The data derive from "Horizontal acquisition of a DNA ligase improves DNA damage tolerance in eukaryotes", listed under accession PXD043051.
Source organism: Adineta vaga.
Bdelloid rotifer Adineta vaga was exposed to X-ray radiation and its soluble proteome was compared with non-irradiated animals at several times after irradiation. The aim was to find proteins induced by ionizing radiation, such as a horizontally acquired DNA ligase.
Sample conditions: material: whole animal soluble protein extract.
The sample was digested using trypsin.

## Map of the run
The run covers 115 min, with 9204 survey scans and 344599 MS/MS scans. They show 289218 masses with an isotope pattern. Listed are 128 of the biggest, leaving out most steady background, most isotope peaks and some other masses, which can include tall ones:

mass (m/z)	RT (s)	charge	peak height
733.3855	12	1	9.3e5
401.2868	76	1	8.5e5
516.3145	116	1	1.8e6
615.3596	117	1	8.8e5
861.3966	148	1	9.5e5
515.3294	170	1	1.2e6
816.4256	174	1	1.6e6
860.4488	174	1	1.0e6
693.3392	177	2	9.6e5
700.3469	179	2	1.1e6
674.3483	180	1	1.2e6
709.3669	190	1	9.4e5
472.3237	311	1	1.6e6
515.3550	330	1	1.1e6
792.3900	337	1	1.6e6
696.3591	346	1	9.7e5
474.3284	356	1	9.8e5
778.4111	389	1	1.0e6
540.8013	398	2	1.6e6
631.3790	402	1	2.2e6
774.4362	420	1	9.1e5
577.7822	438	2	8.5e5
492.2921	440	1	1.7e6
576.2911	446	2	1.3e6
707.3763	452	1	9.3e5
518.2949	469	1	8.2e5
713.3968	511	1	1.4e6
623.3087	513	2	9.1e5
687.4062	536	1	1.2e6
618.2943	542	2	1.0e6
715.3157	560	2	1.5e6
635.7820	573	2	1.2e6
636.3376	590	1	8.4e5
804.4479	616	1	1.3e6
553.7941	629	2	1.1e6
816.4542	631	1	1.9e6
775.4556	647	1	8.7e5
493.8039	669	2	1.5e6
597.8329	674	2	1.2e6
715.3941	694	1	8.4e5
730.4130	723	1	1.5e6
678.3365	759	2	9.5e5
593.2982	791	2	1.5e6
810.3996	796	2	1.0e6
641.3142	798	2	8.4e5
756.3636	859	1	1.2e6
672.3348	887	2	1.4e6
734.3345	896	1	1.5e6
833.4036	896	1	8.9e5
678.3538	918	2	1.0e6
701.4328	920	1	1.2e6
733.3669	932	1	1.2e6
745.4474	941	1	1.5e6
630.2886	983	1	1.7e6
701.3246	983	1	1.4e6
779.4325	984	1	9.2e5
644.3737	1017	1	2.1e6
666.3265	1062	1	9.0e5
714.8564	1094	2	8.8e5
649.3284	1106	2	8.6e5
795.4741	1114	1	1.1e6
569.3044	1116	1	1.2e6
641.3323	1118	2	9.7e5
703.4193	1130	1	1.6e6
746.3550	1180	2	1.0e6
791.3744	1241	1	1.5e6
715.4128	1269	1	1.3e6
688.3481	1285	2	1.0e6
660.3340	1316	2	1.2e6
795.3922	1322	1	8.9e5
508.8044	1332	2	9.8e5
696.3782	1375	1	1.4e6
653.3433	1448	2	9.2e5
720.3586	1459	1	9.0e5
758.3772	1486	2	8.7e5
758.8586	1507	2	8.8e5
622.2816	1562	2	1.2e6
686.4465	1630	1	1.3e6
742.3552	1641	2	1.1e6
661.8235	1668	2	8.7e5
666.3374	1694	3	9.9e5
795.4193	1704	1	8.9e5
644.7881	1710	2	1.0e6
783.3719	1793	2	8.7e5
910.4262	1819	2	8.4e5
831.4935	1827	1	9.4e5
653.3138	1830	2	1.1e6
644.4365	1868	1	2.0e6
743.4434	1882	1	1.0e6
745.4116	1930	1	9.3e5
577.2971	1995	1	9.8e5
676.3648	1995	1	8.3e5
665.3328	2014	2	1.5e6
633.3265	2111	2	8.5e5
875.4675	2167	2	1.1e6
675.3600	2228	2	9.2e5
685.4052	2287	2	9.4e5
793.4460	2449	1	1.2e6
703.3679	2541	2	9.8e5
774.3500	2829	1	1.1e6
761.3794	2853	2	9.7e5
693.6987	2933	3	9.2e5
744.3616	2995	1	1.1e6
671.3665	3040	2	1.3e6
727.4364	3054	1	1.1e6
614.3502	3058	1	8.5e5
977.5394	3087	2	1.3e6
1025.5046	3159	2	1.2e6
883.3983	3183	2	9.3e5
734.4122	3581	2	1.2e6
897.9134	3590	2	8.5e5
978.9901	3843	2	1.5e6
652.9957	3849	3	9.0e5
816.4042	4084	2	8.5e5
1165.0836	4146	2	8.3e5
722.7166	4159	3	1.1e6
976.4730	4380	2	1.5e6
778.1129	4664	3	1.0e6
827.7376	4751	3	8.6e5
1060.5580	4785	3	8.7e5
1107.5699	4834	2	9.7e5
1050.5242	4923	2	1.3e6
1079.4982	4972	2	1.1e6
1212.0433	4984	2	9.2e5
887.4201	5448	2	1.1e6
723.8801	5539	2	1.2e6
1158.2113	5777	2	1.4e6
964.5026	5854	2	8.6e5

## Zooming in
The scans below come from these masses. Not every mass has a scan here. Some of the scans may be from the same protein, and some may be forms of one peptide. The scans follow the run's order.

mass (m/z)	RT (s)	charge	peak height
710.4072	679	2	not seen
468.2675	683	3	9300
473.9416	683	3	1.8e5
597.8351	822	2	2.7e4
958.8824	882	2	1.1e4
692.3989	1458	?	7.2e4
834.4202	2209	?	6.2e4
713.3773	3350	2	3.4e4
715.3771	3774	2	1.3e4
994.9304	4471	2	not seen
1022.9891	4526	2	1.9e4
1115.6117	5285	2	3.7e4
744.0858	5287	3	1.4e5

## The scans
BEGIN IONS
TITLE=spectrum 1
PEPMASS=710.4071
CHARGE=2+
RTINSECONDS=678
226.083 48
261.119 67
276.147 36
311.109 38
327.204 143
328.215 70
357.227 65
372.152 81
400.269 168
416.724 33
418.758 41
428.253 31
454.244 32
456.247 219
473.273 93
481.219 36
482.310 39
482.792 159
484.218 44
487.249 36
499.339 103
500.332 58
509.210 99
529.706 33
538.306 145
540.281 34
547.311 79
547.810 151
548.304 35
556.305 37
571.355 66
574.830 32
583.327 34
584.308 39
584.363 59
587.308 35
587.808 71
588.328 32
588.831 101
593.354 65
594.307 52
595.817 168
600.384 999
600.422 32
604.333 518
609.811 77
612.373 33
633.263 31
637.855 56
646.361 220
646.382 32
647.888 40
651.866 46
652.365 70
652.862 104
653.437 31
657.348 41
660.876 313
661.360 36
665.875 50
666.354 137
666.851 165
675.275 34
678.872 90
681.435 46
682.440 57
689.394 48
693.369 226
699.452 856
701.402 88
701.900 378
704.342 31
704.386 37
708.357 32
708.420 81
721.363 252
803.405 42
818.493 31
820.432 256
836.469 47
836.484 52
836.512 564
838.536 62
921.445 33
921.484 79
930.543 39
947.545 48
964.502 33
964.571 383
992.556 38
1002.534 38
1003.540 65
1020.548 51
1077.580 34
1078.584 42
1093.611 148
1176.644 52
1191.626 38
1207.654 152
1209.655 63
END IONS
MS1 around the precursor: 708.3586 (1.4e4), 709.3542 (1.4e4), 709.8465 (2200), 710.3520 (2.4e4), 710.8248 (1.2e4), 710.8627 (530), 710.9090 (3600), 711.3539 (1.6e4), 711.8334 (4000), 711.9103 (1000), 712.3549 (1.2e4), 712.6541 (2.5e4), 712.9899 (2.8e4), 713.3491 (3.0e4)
Interpretation: VLNEQHVTVRPK, 99%
Source protein: Cystatin domain-containing protein (EDS130_LOCUS1144, A0A813S7W8, Adineta ricciae)
Explained peaks: b3 327.20 | TVR internal 357.23 | NEQ internal 372.15 | y3 400.27 | y7^2+ 418.76 | a4 428.25 | b4 456.25 | y4-NH3 482.31 | y8^2+ 482.79 | y4 499.34 | NEQH internal 509.21 | y9-H2O^2+ 538.31 | y9^2+ 547.31 | b5 584.31 | b10^2+ 588.83 | y10-NH3^2+ 595.82 | y5 600.38 | y10^2+ 604.33 | y11-H2O^2+ 651.87 | y11-NH3^2+ 652.37 | y11-NH3^2+ isotope 652.86 | y11^2+ 660.88 | y6-H2O 681.44 | a6 693.37 | y6 699.45 | parent-H2O^2+ 701.40 | parent-NH3^2+ 701.90 | b6-NH3 704.34 | b6 721.36 | b7-NH3 803.41 | y7-H2O 818.49 | b7 820.43 | y7 836.51 | b8 921.48 | y8-NH3 947.55 | y8 964.57 | a9 992.56 | b9-H2O 1002.53 | b9 1020.55 | y9 1093.61 | b10 1176.64 | y10 1207.65

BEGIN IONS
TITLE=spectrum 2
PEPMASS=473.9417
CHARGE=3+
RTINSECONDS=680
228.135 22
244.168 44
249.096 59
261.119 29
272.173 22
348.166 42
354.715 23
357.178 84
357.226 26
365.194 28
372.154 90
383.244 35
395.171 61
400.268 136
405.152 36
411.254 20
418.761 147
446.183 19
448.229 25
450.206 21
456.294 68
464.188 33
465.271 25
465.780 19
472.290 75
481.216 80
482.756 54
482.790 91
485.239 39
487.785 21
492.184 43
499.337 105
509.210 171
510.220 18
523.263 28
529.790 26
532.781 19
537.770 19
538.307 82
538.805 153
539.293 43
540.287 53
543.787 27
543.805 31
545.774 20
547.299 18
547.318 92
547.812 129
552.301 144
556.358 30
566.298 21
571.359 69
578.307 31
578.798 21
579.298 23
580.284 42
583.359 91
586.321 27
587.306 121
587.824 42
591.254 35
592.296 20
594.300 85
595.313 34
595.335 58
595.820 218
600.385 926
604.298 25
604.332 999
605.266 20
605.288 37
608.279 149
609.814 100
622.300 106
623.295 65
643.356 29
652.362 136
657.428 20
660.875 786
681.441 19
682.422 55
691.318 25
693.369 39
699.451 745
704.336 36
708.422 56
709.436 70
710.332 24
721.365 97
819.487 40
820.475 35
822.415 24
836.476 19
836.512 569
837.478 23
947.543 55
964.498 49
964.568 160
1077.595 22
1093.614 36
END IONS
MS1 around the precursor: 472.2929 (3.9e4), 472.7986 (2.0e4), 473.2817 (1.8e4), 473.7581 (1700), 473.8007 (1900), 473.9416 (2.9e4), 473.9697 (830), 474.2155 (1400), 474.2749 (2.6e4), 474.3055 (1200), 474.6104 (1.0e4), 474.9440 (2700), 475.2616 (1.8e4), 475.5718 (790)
The same neutral mass as scan 1, at another charge and at about the same time. Recurring here: scan 1's y6, y7, y7^2+, y8, y8^2+, y9, y10^2+ and y11^2+.
Interpretation: VLNEQHVTVRPK, 99%
Source protein: Cystatin domain-containing protein (EDS130_LOCUS1144, A0A813S7W8, Adineta ricciae)
Explained peaks: LN internal 228.14 | y2 244.17 | LNE internal 357.18 | TVR internal 357.23 | QHV internal 365.19 | NEQ internal 372.15 | y3-NH3 383.24 | EQH internal 395.17 | y3 400.27 | y7^2+ 418.76 | VTVR internal 456.29 | y8^2+ 482.79 | LNEQ internal 485.24 | y4 499.34 | NEQH internal 509.21 | y9-H2O^2+ 538.31 | b5-H2O 566.30 | y5-NH3 583.36 | y10-NH3^2+ 595.82 | y5 600.39 | y10^2+ 604.33 | y11-NH3^2+ 652.36 | y11^2+ 660.88 | y6-H2O 681.44 | y6-NH3 682.42 | a6 693.37 | y6 699.45 | b6-NH3 704.34 | b6 721.37 | y7-NH3 819.49 | y7 836.51 | y8-NH3 947.54 | y8 964.57 | y9 1093.61

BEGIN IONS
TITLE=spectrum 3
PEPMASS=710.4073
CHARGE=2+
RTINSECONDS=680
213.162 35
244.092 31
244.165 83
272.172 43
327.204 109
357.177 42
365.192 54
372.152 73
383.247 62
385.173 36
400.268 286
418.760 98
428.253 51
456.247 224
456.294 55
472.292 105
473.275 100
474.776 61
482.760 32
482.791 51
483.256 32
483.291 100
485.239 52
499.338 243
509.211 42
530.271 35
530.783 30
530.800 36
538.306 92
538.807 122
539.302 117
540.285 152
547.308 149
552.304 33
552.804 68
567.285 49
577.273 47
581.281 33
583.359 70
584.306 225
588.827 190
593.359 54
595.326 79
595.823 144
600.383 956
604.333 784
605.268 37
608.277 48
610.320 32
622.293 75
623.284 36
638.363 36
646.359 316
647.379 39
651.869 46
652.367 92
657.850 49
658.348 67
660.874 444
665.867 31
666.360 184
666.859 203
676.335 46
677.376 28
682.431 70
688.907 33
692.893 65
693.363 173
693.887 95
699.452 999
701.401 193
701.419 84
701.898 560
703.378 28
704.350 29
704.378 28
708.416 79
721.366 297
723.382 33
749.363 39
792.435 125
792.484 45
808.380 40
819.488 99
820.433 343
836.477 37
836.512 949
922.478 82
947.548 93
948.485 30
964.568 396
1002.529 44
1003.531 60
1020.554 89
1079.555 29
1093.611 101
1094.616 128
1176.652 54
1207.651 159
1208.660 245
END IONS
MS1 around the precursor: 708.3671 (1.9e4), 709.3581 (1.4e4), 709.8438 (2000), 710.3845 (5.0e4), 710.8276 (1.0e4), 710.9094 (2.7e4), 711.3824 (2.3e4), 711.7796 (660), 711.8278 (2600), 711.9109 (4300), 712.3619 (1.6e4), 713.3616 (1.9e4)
Same precursor as scan 1 and at about the same time. Shared peaks include scan 1's y7^2+, y8, y8^2+, y9, y9^2+, y10, y10^2+ and y11^2+.
Interpretation: VLNEQHVTVRPK, 99%
Source protein: Cystatin domain-containing protein (EDS130_LOCUS1144, A0A813S7W8, Adineta ricciae)
Explained peaks: b2 213.16 | NE internal 244.09 | y2 244.17 | b3 327.20 | LNE internal 357.18 | QHV internal 365.19 | NEQ internal 372.15 | y3 400.27 | y7^2+ 418.76 | a4 428.25 | b4 456.25 | VTVR internal 456.29 | y8^2+ 482.79 | LNEQ internal 485.24 | y4 499.34 | NEQH internal 509.21 | y9-H2O^2+ 538.31 | y9-H2O^2+ isotope 538.81 | y9^2+ 547.31 | b5-NH3 567.29 | y5-NH3 583.36 | b5 584.31 | b10^2+ 588.83 | y10-H2O^2+ 595.33 | y10-NH3^2+ 595.82 | y5 600.38 | y10^2+ 604.33 | y11-H2O^2+ 651.87 | y11-NH3^2+ 652.37 | y11^2+ 660.87 | y6-NH3 682.43 | y6 699.45 | parent-H2O^2+ 701.40 | parent-NH3^2+ 701.90 | b6 721.37 | a7 792.44 | y7-NH3 819.49 | b7 820.43 | y7 836.51 | y8-NH3 947.55 | y8 964.57 | b9-NH3 1003.53 | b9 1020.55 | y9 1093.61 | y9 isotope 1094.62 | b10 1176.65 | y10 1207.65

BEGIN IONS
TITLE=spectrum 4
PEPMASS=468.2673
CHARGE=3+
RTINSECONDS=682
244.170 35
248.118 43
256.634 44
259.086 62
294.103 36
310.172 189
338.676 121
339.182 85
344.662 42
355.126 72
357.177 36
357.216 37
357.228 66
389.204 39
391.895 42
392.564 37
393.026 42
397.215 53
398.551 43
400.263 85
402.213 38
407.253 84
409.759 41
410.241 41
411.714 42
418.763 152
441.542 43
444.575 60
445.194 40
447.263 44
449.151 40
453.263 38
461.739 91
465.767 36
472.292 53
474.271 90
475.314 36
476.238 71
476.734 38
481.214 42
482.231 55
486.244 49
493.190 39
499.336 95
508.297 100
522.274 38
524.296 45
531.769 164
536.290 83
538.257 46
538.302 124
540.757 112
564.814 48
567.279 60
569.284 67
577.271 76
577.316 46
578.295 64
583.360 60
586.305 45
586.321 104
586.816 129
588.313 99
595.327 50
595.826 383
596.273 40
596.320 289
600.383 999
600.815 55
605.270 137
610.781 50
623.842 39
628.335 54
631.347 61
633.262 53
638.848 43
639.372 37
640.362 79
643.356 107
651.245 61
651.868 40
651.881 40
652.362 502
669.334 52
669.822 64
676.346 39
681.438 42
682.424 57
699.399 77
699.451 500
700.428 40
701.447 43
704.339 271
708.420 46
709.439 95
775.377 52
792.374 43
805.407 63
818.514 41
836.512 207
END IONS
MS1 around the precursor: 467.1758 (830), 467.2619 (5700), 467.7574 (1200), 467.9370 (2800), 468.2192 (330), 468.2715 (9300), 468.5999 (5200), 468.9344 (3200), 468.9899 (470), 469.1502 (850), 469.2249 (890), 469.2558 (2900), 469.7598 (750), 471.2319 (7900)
Interpretation: VLNEQ(-nh3)HVTVRPK, 40%; alternatively VLN(-nh3)EQHVTVRPK, 30%
The site of the modification is ambiguous.
Source protein: Cystatin domain-containing protein (EDS130_LOCUS1144, A0A813S7W8, Adineta ricciae), if the peptide is right
Explained peaks (top candidate): y2 244.17 | b3-NH3 310.17 | NEQ(-nh3) internal 355.13 | LNE internal 357.18 | TVR internal 357.23 | y3 400.26 | b7^2+ 402.21 | y7-H2O^2+ 409.76 | y7-NH3^2+ 410.24 | y7^2+ 418.76 | y8-NH3^2+ 465.77 | y8^2+ 474.27 | y4 499.34 | b5 567.28 | y5-NH3 583.36 | y10-H2O^2+ 586.82 | y10^2+ 595.83 | y5 600.38 | y11-H2O^2+ 643.36 | y11^2+ 652.36 | a6 676.35 | y6-H2O 681.44 | y6-NH3 682.42 | y6 699.45 | b6 704.34 | y7-H2O 818.51 | y7 836.51

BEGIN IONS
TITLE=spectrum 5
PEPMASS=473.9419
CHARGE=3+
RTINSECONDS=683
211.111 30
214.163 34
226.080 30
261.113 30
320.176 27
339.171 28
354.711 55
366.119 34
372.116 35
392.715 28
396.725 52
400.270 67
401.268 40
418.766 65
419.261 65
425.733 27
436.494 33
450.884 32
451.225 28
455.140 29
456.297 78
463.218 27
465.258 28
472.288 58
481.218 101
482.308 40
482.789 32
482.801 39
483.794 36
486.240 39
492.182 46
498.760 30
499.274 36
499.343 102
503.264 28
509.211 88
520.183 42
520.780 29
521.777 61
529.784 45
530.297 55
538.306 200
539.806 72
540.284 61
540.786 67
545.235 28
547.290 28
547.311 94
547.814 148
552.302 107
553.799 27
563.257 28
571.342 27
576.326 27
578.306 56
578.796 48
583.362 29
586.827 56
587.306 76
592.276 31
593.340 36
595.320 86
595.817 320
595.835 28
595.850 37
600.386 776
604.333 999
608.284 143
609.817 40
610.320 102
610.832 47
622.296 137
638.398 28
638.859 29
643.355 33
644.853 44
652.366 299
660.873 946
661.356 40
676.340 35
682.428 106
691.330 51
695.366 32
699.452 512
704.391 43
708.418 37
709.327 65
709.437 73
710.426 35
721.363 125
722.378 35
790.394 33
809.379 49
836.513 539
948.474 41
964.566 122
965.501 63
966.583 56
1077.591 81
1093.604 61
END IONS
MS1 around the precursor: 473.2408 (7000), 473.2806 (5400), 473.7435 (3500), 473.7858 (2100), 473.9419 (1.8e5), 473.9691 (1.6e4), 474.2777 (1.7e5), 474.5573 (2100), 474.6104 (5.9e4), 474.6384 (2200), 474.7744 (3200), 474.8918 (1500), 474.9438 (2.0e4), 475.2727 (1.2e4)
Same precursor as scan 2 and at about the same time. Recurring here: that scan's y6, y7, y7^2+, y8, y8^2+, y9, y10^2+ and y11^2+.
Interpretation: VLNEQHVTVRPK, 99%
Source protein: Cystatin domain-containing protein (EDS130_LOCUS1144, A0A813S7W8, Adineta ricciae)
Explained peaks: y3 400.27 | y7^2+ 418.77 | VTVR internal 456.30 | y4-NH3 482.31 | y8^2+ 482.79 | y4 499.34 | NEQH internal 509.21 | y9-H2O^2+ 538.31 | y9^2+ 547.31 | y5-NH3 583.36 | y10-H2O^2+ 595.32 | y10-NH3^2+ 595.82 | y5 600.39 | y10^2+ 604.33 | y11-NH3^2+ 652.37 | y11^2+ 660.87 | y6-NH3 682.43 | y6 699.45 | b6 721.36 | y7 836.51 | y8 964.57 | y9 1093.60

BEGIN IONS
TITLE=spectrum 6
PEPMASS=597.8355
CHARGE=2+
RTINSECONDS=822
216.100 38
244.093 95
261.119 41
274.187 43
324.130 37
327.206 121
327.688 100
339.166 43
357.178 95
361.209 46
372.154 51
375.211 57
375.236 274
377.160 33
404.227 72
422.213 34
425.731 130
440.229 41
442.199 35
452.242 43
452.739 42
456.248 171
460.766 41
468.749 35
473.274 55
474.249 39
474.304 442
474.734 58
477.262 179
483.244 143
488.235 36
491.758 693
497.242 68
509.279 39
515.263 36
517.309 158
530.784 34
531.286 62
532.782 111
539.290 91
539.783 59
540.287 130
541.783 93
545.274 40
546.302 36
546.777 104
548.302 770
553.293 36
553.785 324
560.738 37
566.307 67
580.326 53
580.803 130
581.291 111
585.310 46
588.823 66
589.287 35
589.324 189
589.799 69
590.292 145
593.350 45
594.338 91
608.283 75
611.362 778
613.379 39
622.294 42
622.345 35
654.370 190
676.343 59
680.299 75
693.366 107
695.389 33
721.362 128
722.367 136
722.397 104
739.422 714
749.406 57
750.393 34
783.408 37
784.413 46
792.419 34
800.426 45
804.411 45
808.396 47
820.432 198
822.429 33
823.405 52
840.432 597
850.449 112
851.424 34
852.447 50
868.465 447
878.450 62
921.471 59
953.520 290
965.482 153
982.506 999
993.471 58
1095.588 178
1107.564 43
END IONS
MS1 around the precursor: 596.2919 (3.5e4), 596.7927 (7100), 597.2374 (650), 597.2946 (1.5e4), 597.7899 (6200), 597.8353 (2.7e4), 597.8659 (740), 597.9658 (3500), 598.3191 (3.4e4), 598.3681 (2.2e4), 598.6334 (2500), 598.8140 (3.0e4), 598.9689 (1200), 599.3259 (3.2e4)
Compared with scan 1, this peptide measures about 225.14 Da lighter. Recurring here: that scan's b3, b4, b6, b7 and b8. Moved by the same mass: that scan's y5 to 375.24 (y3 here), y6 to 474.30 (y4 here), y7 to 611.36 (y5 here), y8 to 739.42 (y6 here), y9 to 868.47 (y7 here).
Interpretation: VLNEQHVTVR, 99%
Source protein: Cystatin domain-containing protein (EDS130_LOCUS1144, A0A813S7W8, Adineta ricciae)
Explained peaks: NE-CO internal 216.10 | NE internal 244.09 | y2 274.19 | b3 327.21 | LNE-H2O internal 339.17 | LNE internal 357.18 | y6-H2O^2+ 361.21 | NEQ internal 372.15 | y3 375.24 | y7-H2O^2+ 425.73 | b8-H2O^2+ 452.24 | b4 456.25 | y4 474.30 | y8-NH3^2+ 483.24 | y8^2+ 491.76 | y9-H2O^2+ 539.29 | y9-NH3^2+ 539.78 | y9^2+ 548.30 | parent-H2O^2+ 588.82 | parent-NH3^2+ 589.32 | y5-H2O 593.35 | y5-NH3 594.34 | y5 611.36 | a6 693.37 | b6 721.36 | y6-NH3 722.40 | y6 739.42 | b7 820.43 | y7-H2O 850.45 | y7 868.47 | b8 921.47 | y8-NH3 965.48 | y8 982.51 | y9 1095.59

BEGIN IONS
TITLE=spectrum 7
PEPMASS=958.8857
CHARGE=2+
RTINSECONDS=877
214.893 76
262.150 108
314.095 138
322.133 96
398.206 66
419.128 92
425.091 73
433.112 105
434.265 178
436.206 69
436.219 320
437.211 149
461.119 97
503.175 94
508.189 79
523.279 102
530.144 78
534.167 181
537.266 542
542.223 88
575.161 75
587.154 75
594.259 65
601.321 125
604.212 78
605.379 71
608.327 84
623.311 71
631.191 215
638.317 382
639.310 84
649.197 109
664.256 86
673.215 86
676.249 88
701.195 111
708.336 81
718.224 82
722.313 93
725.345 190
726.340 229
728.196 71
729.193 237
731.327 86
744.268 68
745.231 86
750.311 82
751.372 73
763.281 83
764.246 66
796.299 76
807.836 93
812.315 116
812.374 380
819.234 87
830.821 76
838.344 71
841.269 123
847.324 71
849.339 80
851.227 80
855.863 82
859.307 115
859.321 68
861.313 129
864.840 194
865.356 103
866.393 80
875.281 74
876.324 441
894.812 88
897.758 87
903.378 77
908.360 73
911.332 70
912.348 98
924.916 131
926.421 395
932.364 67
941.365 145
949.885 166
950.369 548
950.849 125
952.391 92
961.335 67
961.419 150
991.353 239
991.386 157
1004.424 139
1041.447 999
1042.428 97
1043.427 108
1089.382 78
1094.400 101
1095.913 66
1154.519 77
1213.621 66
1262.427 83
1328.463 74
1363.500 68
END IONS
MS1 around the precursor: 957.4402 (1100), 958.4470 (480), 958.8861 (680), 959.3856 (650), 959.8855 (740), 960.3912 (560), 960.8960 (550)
Interpretation: TSDDEDNVDNSSTTSSSR, 99%
Source protein: Uncharacterized protein (OKA104_LOCUS19023, A0A819C1J1, Adineta steineri)
Explained peaks: y2 262.15 | y4 436.22 | y5 537.27 | y6 638.32 | y7 725.35 | y8 812.37 | b8-NH3 859.31 | y16^2+ 864.84 | b8 876.32 | y17^2+ 908.36 | y9 926.42 | parent-H2O^2+ 949.89 | parent-NH3^2+ 950.37 | b9 991.35 | y10 1041.45 | b12-NH3 1262.43 | b13-NH3 1363.50

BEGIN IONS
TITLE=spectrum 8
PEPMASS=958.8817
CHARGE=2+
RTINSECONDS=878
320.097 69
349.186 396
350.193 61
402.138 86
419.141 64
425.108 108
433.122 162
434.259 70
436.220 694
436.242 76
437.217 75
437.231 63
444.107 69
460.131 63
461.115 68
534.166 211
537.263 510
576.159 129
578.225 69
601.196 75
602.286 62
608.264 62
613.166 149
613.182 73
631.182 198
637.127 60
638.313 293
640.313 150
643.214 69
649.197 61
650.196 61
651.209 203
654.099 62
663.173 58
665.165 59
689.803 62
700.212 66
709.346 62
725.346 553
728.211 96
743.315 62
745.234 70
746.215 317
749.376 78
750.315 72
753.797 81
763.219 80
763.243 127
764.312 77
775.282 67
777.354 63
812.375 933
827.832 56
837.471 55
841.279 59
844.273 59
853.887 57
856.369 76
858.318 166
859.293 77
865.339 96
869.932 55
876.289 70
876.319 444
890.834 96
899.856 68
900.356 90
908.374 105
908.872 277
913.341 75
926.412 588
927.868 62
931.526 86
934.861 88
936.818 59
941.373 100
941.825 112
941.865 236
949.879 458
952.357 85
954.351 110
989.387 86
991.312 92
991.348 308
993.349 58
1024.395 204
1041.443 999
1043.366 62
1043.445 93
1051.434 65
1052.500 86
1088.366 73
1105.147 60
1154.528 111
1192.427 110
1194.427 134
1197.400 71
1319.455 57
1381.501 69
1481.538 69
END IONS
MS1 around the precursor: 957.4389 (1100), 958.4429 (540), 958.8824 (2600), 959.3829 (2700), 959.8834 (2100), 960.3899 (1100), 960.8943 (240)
Same precursor as scan 7 and at about the same time. Recurring here: that scan's y4, y5, y6, y7, y8, y9, y10 and y17^2+.
Interpretation: TSDDEDNVDNSSTTSSSR, 99%
Source protein: Uncharacterized protein (OKA104_LOCUS19023, A0A819C1J1, Adineta steineri)
Explained peaks: y3 349.19 | b4 419.14 | y4 436.22 | y5 537.26 | y6 638.31 | y7 725.35 | y8 812.38 | b8-H2O 858.32 | b8-NH3 859.29 | b8 876.32 | y17-NH3^2+ 899.86 | y17-NH3^2+ isotope 900.36 | y17^2+ 908.37 | y9 926.41 | parent-H2O^2+ 949.88 | b9 991.35 | y10 1041.44 | b10-NH3 1088.37 | b11 1192.43 | b14 1481.54

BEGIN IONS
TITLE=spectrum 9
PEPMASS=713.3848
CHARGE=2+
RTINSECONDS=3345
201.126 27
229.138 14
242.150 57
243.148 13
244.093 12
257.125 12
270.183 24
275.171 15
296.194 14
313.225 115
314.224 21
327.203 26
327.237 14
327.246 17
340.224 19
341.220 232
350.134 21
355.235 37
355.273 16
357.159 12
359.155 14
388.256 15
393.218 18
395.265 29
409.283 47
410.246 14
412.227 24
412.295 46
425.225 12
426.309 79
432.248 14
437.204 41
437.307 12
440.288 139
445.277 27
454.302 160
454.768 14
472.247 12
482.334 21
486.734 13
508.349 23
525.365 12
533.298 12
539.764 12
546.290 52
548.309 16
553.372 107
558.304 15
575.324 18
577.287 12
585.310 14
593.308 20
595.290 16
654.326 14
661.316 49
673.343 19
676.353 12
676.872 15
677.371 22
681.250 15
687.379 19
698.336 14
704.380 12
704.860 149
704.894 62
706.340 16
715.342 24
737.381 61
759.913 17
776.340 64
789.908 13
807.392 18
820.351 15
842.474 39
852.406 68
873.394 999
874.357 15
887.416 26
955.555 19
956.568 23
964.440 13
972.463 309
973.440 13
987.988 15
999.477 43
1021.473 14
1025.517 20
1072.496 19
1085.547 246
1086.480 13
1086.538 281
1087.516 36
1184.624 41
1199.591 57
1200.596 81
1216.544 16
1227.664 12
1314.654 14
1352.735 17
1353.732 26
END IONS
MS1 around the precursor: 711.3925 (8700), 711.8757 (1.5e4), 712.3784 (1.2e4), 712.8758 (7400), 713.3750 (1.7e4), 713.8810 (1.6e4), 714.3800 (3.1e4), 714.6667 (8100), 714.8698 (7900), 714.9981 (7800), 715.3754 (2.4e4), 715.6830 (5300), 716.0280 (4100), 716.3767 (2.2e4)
Interpretation: unidentified

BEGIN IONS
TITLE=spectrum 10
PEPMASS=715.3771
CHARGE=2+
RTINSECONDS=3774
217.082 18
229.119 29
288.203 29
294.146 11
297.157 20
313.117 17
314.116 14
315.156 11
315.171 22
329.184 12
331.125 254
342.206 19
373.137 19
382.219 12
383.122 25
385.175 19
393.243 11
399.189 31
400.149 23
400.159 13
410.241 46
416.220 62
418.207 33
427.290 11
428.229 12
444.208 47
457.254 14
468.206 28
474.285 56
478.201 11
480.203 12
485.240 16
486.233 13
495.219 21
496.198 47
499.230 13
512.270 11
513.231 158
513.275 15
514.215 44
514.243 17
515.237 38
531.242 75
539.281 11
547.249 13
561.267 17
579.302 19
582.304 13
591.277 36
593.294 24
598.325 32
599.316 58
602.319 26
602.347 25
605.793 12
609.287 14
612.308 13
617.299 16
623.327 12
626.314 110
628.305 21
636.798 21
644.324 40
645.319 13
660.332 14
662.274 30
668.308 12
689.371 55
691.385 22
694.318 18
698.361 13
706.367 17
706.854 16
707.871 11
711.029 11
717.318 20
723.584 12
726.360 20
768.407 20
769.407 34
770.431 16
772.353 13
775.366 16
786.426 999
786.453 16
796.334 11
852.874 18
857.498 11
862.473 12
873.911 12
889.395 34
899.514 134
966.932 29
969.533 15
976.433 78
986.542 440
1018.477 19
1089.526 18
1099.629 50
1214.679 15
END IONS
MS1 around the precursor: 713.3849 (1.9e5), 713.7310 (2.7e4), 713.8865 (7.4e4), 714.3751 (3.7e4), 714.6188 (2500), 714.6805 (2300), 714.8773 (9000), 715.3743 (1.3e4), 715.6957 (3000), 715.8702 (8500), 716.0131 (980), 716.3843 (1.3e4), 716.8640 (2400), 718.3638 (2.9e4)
Interpretation: SENISIPSQWIR, 99%
Source protein: Uncharacterized protein (OKA104_LOCUS19023, A0A819C1J1, Adineta steineri)
Explained peaks: b2 217.08 | y2 288.20 | b3-H2O 313.12 | b3 331.13 | QWI internal 428.23 | b4 444.21 | y3-NH3 457.25 | y3 474.29 | PSQW internal 499.23 | b5-H2O 513.23 | b5-NH3 514.22 | b5 531.24 | y10-H2O^2+ 598.33 | y4 602.35 | b6-H2O 626.31 | b6 644.32 | y5 689.37 | parent-H2O^2+ 706.37 | parent-NH3^2+ 706.85 | y6-H2O 768.41 | y6-NH3 769.41 | y6 786.43 | y7 899.51 | y8 986.54 | y9 1099.63
Another precursor seems to contribute: LDLLSNLDENER/2 at m/z 715.86, with b2 229.12 | y3 418.21 | y4 547.25 | y5 662.27 | y8 976.43

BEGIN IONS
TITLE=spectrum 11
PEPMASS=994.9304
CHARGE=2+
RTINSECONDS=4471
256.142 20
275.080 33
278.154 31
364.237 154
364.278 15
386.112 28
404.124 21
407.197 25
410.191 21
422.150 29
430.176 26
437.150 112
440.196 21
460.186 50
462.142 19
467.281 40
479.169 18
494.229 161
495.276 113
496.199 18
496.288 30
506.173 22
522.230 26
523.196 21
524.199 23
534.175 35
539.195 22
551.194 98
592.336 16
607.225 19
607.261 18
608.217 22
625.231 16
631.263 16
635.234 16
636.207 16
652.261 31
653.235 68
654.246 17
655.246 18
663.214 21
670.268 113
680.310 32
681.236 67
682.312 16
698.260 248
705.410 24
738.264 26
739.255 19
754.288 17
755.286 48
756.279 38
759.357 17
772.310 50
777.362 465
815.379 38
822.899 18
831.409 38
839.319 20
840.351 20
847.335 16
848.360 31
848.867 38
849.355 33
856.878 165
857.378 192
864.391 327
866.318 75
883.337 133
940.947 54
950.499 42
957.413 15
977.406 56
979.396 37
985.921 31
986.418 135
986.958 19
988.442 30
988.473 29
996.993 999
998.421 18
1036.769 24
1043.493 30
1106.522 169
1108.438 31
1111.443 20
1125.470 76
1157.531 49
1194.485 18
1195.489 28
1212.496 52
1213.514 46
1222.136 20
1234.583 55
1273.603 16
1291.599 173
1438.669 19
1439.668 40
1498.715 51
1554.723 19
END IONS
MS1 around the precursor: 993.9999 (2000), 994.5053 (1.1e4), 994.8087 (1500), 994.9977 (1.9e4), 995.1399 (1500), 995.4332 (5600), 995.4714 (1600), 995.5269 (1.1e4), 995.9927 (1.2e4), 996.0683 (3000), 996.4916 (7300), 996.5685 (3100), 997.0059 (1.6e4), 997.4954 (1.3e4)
Interpretation: FEC(cam)NFGQLETSWS(fo)EVK, 10%; alternatively FEC(cam)NFGQLETS(fo)WSEVK, 10%; alternatively FEC(cam)NFGQLET(fo)SWSEVK, 10%; alternatively FEC(cam)NFGQLETSWSEVK(fo), 5%
The site of the modification is ambiguous.
Source protein: Uncharacterized protein (OKA104_LOCUS19023, A0A819C1J1, Adineta steineri), if the peptide is right
Explained peaks (top candidate): EC(cam)N-H2O internal 386.11 | EC(cam)N internal 404.12 | C(cam)NF internal 422.15 | b3 437.15 | C(cam)NFG internal 479.17 | a4 523.20 | b4-NH3 534.18 | b4 551.19 | b5-NH3 681.24 | b5 698.26 | b6-NH3 738.26 | b6 755.29 | y14-NH3^2+ 848.36 | y14-NH3^2+ isotope 848.87 | y14^2+ 856.88 | y14^2+ isotope 857.38 | b7-NH3 866.32 | b7 883.34 | b8-NH3 979.40 | parent-H2O^2+ 985.92 | parent-NH3^2+ 986.42 | y9 1106.52 | b9-NH3 1108.44 | b9 1125.47 | y10 1234.58 | y11-H2O 1273.60 | y11 1291.60 | y12 1438.67

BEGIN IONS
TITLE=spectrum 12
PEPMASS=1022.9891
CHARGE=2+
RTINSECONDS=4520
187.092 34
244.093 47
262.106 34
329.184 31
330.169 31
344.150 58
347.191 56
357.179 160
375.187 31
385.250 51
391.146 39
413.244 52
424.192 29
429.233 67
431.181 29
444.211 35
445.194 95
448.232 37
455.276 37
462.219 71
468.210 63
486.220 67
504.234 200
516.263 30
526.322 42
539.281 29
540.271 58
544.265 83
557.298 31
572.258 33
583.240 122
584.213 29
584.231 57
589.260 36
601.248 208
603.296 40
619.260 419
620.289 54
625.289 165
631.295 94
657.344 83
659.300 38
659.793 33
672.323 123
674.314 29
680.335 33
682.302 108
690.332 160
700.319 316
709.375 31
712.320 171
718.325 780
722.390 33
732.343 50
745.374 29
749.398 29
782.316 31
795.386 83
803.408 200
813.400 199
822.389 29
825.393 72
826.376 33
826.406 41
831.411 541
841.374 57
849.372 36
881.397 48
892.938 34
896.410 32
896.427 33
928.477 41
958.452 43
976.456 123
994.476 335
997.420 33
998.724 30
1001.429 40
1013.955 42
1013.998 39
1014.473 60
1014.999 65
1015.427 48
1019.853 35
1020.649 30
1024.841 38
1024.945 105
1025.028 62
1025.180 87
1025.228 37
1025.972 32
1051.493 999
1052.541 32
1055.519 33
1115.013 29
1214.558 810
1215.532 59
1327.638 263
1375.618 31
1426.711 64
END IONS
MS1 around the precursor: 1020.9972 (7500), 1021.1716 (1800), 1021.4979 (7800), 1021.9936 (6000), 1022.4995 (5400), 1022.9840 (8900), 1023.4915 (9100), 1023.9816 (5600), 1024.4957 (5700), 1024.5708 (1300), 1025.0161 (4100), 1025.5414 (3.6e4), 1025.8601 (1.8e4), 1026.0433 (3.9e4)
Interpretation: SSSLEDVIYPELSYEDAK, 90%; alternatively SSSLEDVIYPELSYDEAK, 5%
These differ by one swap of neighbours.
Source protein: Uncharacterized protein (OKA104_LOCUS19023, A0A819C1J1, Adineta steineri)
Explained peaks (top candidate): b3-H2O 244.09 | b3 262.11 | SLE internal 330.17 | a4 347.19 | b4-H2O 357.18 | b4 375.19 | y4-H2O 444.21 | y4-NH3 445.19 | y4 462.22 | b5-H2O 486.22 | b5 504.23 | b6-H2O 601.25 | b6 619.26 | y5 625.29 | a7 690.33 | b7-H2O 700.32 | y6 712.32 | b7 718.33 | b8-H2O 813.40 | y7 825.39 | b8 831.41 | b9-H2O 976.46 | b9 994.48 | parent-NH3^2+ 1014.47 | y9 1051.49 | y10 1214.56 | y11 1327.64 | y12 1426.71

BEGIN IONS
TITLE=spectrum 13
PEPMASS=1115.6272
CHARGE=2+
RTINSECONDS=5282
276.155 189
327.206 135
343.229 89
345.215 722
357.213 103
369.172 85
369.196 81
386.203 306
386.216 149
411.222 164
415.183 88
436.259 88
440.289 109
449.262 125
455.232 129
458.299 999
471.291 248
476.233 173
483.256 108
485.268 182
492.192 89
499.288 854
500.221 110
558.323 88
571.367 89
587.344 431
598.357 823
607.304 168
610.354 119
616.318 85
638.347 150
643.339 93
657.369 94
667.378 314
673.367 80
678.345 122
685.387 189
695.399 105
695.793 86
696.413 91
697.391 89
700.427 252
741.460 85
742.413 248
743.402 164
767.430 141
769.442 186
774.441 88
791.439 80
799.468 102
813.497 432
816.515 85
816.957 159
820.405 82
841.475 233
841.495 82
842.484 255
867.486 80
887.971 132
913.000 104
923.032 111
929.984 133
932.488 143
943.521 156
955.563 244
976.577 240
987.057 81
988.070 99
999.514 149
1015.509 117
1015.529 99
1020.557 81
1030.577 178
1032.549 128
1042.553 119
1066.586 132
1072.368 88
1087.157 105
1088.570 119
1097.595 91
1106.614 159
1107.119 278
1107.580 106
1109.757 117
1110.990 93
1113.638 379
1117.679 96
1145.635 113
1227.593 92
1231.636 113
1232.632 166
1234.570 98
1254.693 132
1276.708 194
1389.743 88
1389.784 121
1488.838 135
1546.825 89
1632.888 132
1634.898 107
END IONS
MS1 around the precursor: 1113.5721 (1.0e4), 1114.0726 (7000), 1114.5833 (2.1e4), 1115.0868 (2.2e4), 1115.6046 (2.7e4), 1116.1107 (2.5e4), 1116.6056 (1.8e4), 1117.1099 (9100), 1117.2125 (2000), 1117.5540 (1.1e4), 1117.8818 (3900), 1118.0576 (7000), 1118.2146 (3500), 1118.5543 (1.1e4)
Interpretation: VASQIVSGVLYHYLVE(me)LPTK, 45%
Source protein: Cystatin domain-containing protein (EDS130_LOCUS1144, A0A813S7W8, Adineta ricciae), if the peptide is right
Explained peaks: y3-H2O 327.21 | y3 345.22 | IVSG internal 357.21 | b4-NH3 369.17 | b4 386.20 | y4-H2O 440.29 | y4 458.30 | a5 471.29 | b5 499.29 | b6 598.36 | b7-H2O 667.38 | b7 685.39 | y11^2+ 695.40 | y6 700.43 | b8 742.41 | y7 813.50 | y14^2+ 816.96 | b9 841.48 | y16^2+ 923.03 | b17^2+ 943.52 | y8 976.58 | y17^2+ 987.06 | y18^2+ 1030.58 | parent-H2O^2+ 1106.61 | parent-NH3^2+ 1107.12 | y9 1113.64 | b12 1254.69 | y10 1276.71 | y11 1389.78 | y12 1488.84 | y14 1632.89

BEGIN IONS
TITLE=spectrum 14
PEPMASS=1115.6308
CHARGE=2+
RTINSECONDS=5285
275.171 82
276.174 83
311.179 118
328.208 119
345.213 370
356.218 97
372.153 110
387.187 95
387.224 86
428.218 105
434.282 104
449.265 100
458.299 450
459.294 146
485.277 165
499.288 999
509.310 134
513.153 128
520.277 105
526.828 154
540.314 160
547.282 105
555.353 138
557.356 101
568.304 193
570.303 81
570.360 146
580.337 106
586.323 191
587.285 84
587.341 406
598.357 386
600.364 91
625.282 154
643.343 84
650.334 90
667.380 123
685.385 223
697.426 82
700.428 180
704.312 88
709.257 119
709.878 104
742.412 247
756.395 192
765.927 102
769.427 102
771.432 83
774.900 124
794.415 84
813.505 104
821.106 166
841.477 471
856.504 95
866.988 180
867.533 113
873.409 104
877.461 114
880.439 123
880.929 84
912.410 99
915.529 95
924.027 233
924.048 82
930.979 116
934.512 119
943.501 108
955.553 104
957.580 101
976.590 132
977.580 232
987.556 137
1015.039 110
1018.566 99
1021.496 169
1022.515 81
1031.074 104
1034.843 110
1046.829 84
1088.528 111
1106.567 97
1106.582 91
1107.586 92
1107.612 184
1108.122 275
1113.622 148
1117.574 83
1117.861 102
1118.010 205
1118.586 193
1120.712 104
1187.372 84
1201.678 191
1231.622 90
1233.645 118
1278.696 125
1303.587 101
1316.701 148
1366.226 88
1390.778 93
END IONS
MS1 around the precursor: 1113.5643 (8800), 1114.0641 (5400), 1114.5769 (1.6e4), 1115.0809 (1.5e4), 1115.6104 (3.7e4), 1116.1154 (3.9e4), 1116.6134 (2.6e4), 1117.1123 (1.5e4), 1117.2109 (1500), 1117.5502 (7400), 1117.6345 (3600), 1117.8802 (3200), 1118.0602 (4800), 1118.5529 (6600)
Interpretation: VASQIVSGVLYHYLVE(me)LPTK, 45%
Source protein: Cystatin domain-containing protein (EDS130_LOCUS1144, A0A813S7W8, Adineta ricciae), if the peptide is right
Explained peaks: y3 345.21 | LVE(me) internal 356.22 | y4 458.30 | b5 499.29 | a6 570.36 | b6-H2O 580.34 | b6 598.36 | b7-H2O 667.38 | b7 685.39 | y6 700.43 | b8 742.41 | b14^2+ 765.93 | y7 813.51 | b9 841.48 | b17-H2O^2+ 934.51 | y8 976.59 | y9 1113.62

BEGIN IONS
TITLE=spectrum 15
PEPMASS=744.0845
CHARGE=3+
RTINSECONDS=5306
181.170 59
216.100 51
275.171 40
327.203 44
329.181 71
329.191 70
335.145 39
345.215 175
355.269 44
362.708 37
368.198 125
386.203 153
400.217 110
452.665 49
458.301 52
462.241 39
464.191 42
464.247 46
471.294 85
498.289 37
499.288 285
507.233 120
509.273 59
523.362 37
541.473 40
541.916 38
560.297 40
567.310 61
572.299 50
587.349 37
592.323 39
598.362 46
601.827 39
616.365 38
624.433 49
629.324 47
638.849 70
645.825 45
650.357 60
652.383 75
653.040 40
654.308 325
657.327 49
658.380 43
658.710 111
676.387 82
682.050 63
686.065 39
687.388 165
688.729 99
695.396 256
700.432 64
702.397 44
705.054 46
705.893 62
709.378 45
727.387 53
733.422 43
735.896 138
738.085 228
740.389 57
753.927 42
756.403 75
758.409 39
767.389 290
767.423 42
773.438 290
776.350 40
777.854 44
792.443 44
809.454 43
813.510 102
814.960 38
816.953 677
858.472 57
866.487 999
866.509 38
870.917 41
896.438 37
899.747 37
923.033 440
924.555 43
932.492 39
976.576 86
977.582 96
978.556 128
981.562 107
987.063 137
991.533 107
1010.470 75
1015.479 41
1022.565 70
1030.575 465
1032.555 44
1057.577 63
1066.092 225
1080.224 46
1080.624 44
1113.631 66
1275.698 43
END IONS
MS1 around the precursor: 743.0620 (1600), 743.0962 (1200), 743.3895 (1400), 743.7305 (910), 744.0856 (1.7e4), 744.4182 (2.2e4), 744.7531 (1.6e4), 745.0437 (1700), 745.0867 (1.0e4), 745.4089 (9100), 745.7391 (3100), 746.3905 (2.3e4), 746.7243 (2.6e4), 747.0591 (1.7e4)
Interpretation: VASQIVSGVLYHYLVE(me)LPTK, 85%
Source protein: Cystatin domain-containing protein (EDS130_LOCUS1144, A0A813S7W8, Adineta ricciae)
Explained peaks: SQ internal 216.10 | y3-H2O 327.20 | SQI internal 329.18 | y3 345.22 | b4-H2O 368.20 | b4 386.20 | ASQI internal 400.22 | y4 458.30 | YHY internal 464.19 | a5 471.29 | b5 499.29 | b6 598.36 | y10^2+ 638.85 | y17^3+ 658.38 | y18^3+ 687.39 | y11^2+ 695.40 | y6 700.43 | b13^2+ 709.38 | parent-H2O^3+ 738.09 | y13^2+ 773.44 | y7 813.51 | y14^2+ 816.95 | y15^2+ 866.49 | y16^2+ 923.03 | y8 976.58 | y8 isotope 977.58 | y17-NH3^2+ 978.56 | y17^2+ 987.06 | y18^2+ 1030.58 | y19-NH3^2+ 1057.58 | y19^2+ 1066.09 | y9 1113.63

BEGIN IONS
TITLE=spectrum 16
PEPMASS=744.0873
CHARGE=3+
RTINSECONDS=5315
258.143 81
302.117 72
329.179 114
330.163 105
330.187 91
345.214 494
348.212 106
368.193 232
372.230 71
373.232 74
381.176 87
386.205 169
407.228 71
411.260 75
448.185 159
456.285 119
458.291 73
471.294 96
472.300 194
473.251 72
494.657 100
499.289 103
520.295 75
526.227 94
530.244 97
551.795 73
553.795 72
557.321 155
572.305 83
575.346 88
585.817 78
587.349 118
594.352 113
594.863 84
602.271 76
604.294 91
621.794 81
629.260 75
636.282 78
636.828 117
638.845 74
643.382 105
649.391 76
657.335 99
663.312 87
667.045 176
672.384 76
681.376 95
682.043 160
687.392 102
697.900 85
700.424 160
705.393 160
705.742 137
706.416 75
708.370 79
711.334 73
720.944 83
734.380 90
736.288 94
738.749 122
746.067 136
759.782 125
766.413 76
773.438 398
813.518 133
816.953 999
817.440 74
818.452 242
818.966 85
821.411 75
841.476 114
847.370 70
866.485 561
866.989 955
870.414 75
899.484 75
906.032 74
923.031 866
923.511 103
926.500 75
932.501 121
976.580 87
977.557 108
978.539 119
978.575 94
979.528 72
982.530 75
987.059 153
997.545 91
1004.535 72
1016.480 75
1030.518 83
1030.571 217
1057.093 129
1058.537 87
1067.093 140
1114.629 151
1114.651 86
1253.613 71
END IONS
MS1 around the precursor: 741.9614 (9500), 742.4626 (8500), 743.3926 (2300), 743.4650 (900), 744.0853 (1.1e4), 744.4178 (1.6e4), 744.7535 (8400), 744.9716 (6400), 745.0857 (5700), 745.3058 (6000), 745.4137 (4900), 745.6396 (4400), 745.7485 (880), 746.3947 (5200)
The same precursor as scan 15 and at about the same time. The peaks in common include that scan's y8, y10^2+, y13^2+, y14^2+, y15^2+, y16^2+, y17^2+ and y18^2+.
Interpretation: VASQIVSGVLYHYLVE(me)LPTK, 85%
Source protein: Cystatin domain-containing protein (EDS130_LOCUS1144, A0A813S7W8, Adineta ricciae)
Explained peaks: b3 258.14 | SQI internal 329.18 | y3 345.21 | b4-H2O 368.19 | b4 386.21 | y4 458.29 | a5 471.29 | b5 499.29 | y9^2+ 557.32 | y10^2+ 638.85 | y6 700.42 | y13^2+ 773.44 | y7 813.52 | y14^2+ 816.95 | b9 841.48 | y15^2+ 866.49 | y15^2+ isotope 866.99 | y16^2+ 923.03 | y8 976.58 | y17-NH3^2+ 978.54 | y17^2+ 987.06 | y18^2+ 1030.57 | y19-H2O^2+ 1057.09

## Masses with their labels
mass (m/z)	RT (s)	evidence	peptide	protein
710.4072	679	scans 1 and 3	VLNEQHVTVRPK	Cystatin domain-containing protein (A0A813S7W8)
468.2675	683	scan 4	VLNEQ(-nh3)HVTVRPK (only a guess)	Cystatin domain-containing protein (A0A813S7W8), if the peptide is right
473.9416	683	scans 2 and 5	VLNEQHVTVRPK	Cystatin domain-containing protein (A0A813S7W8)
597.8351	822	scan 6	VLNEQHVTVR	Cystatin domain-containing protein (A0A813S7W8)
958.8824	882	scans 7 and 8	TSDDEDNVDNSSTTSSSR	Uncharacterized protein (A0A819C1J1)
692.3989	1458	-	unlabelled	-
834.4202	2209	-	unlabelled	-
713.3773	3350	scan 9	unlabelled	-
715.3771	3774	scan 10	SENISIPSQWIR	Uncharacterized protein (A0A819C1J1)
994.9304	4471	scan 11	FEC(cam)NFGQLETSWS(fo)EVK (only a guess)	Uncharacterized protein (A0A819C1J1), if the peptide is right
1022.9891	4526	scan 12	SSSLEDVIYPELSYEDAK	Uncharacterized protein (A0A819C1J1)
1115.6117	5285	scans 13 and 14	VASQIVSGVLYHYLVE(me)LPTK (only a guess)	Cystatin domain-containing protein (A0A813S7W8), if the peptide is right
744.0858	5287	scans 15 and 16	VASQIVSGVLYHYLVE(me)LPTK	Cystatin domain-containing protein (A0A813S7W8)

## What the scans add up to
- Scans 1, 2, 3, 5, 6, 15 and 16: 3 peptides of Cystatin domain-containing protein (EDS130_LOCUS1144, A0A813S7W8, Adineta ricciae). These scans cover residues 94-113 and 130-141 of its 150 residues. Scans 4, 13 and 14 may belong here too.
- Scans 7, 8, 10 and 12: 3 peptides of Uncharacterized protein (OKA104_LOCUS19023, A0A819C1J1, Adineta steineri). These scans cover residues 184-201, 604-615 and 627-644 of its 1462 residues. Scan 11 may belong here too.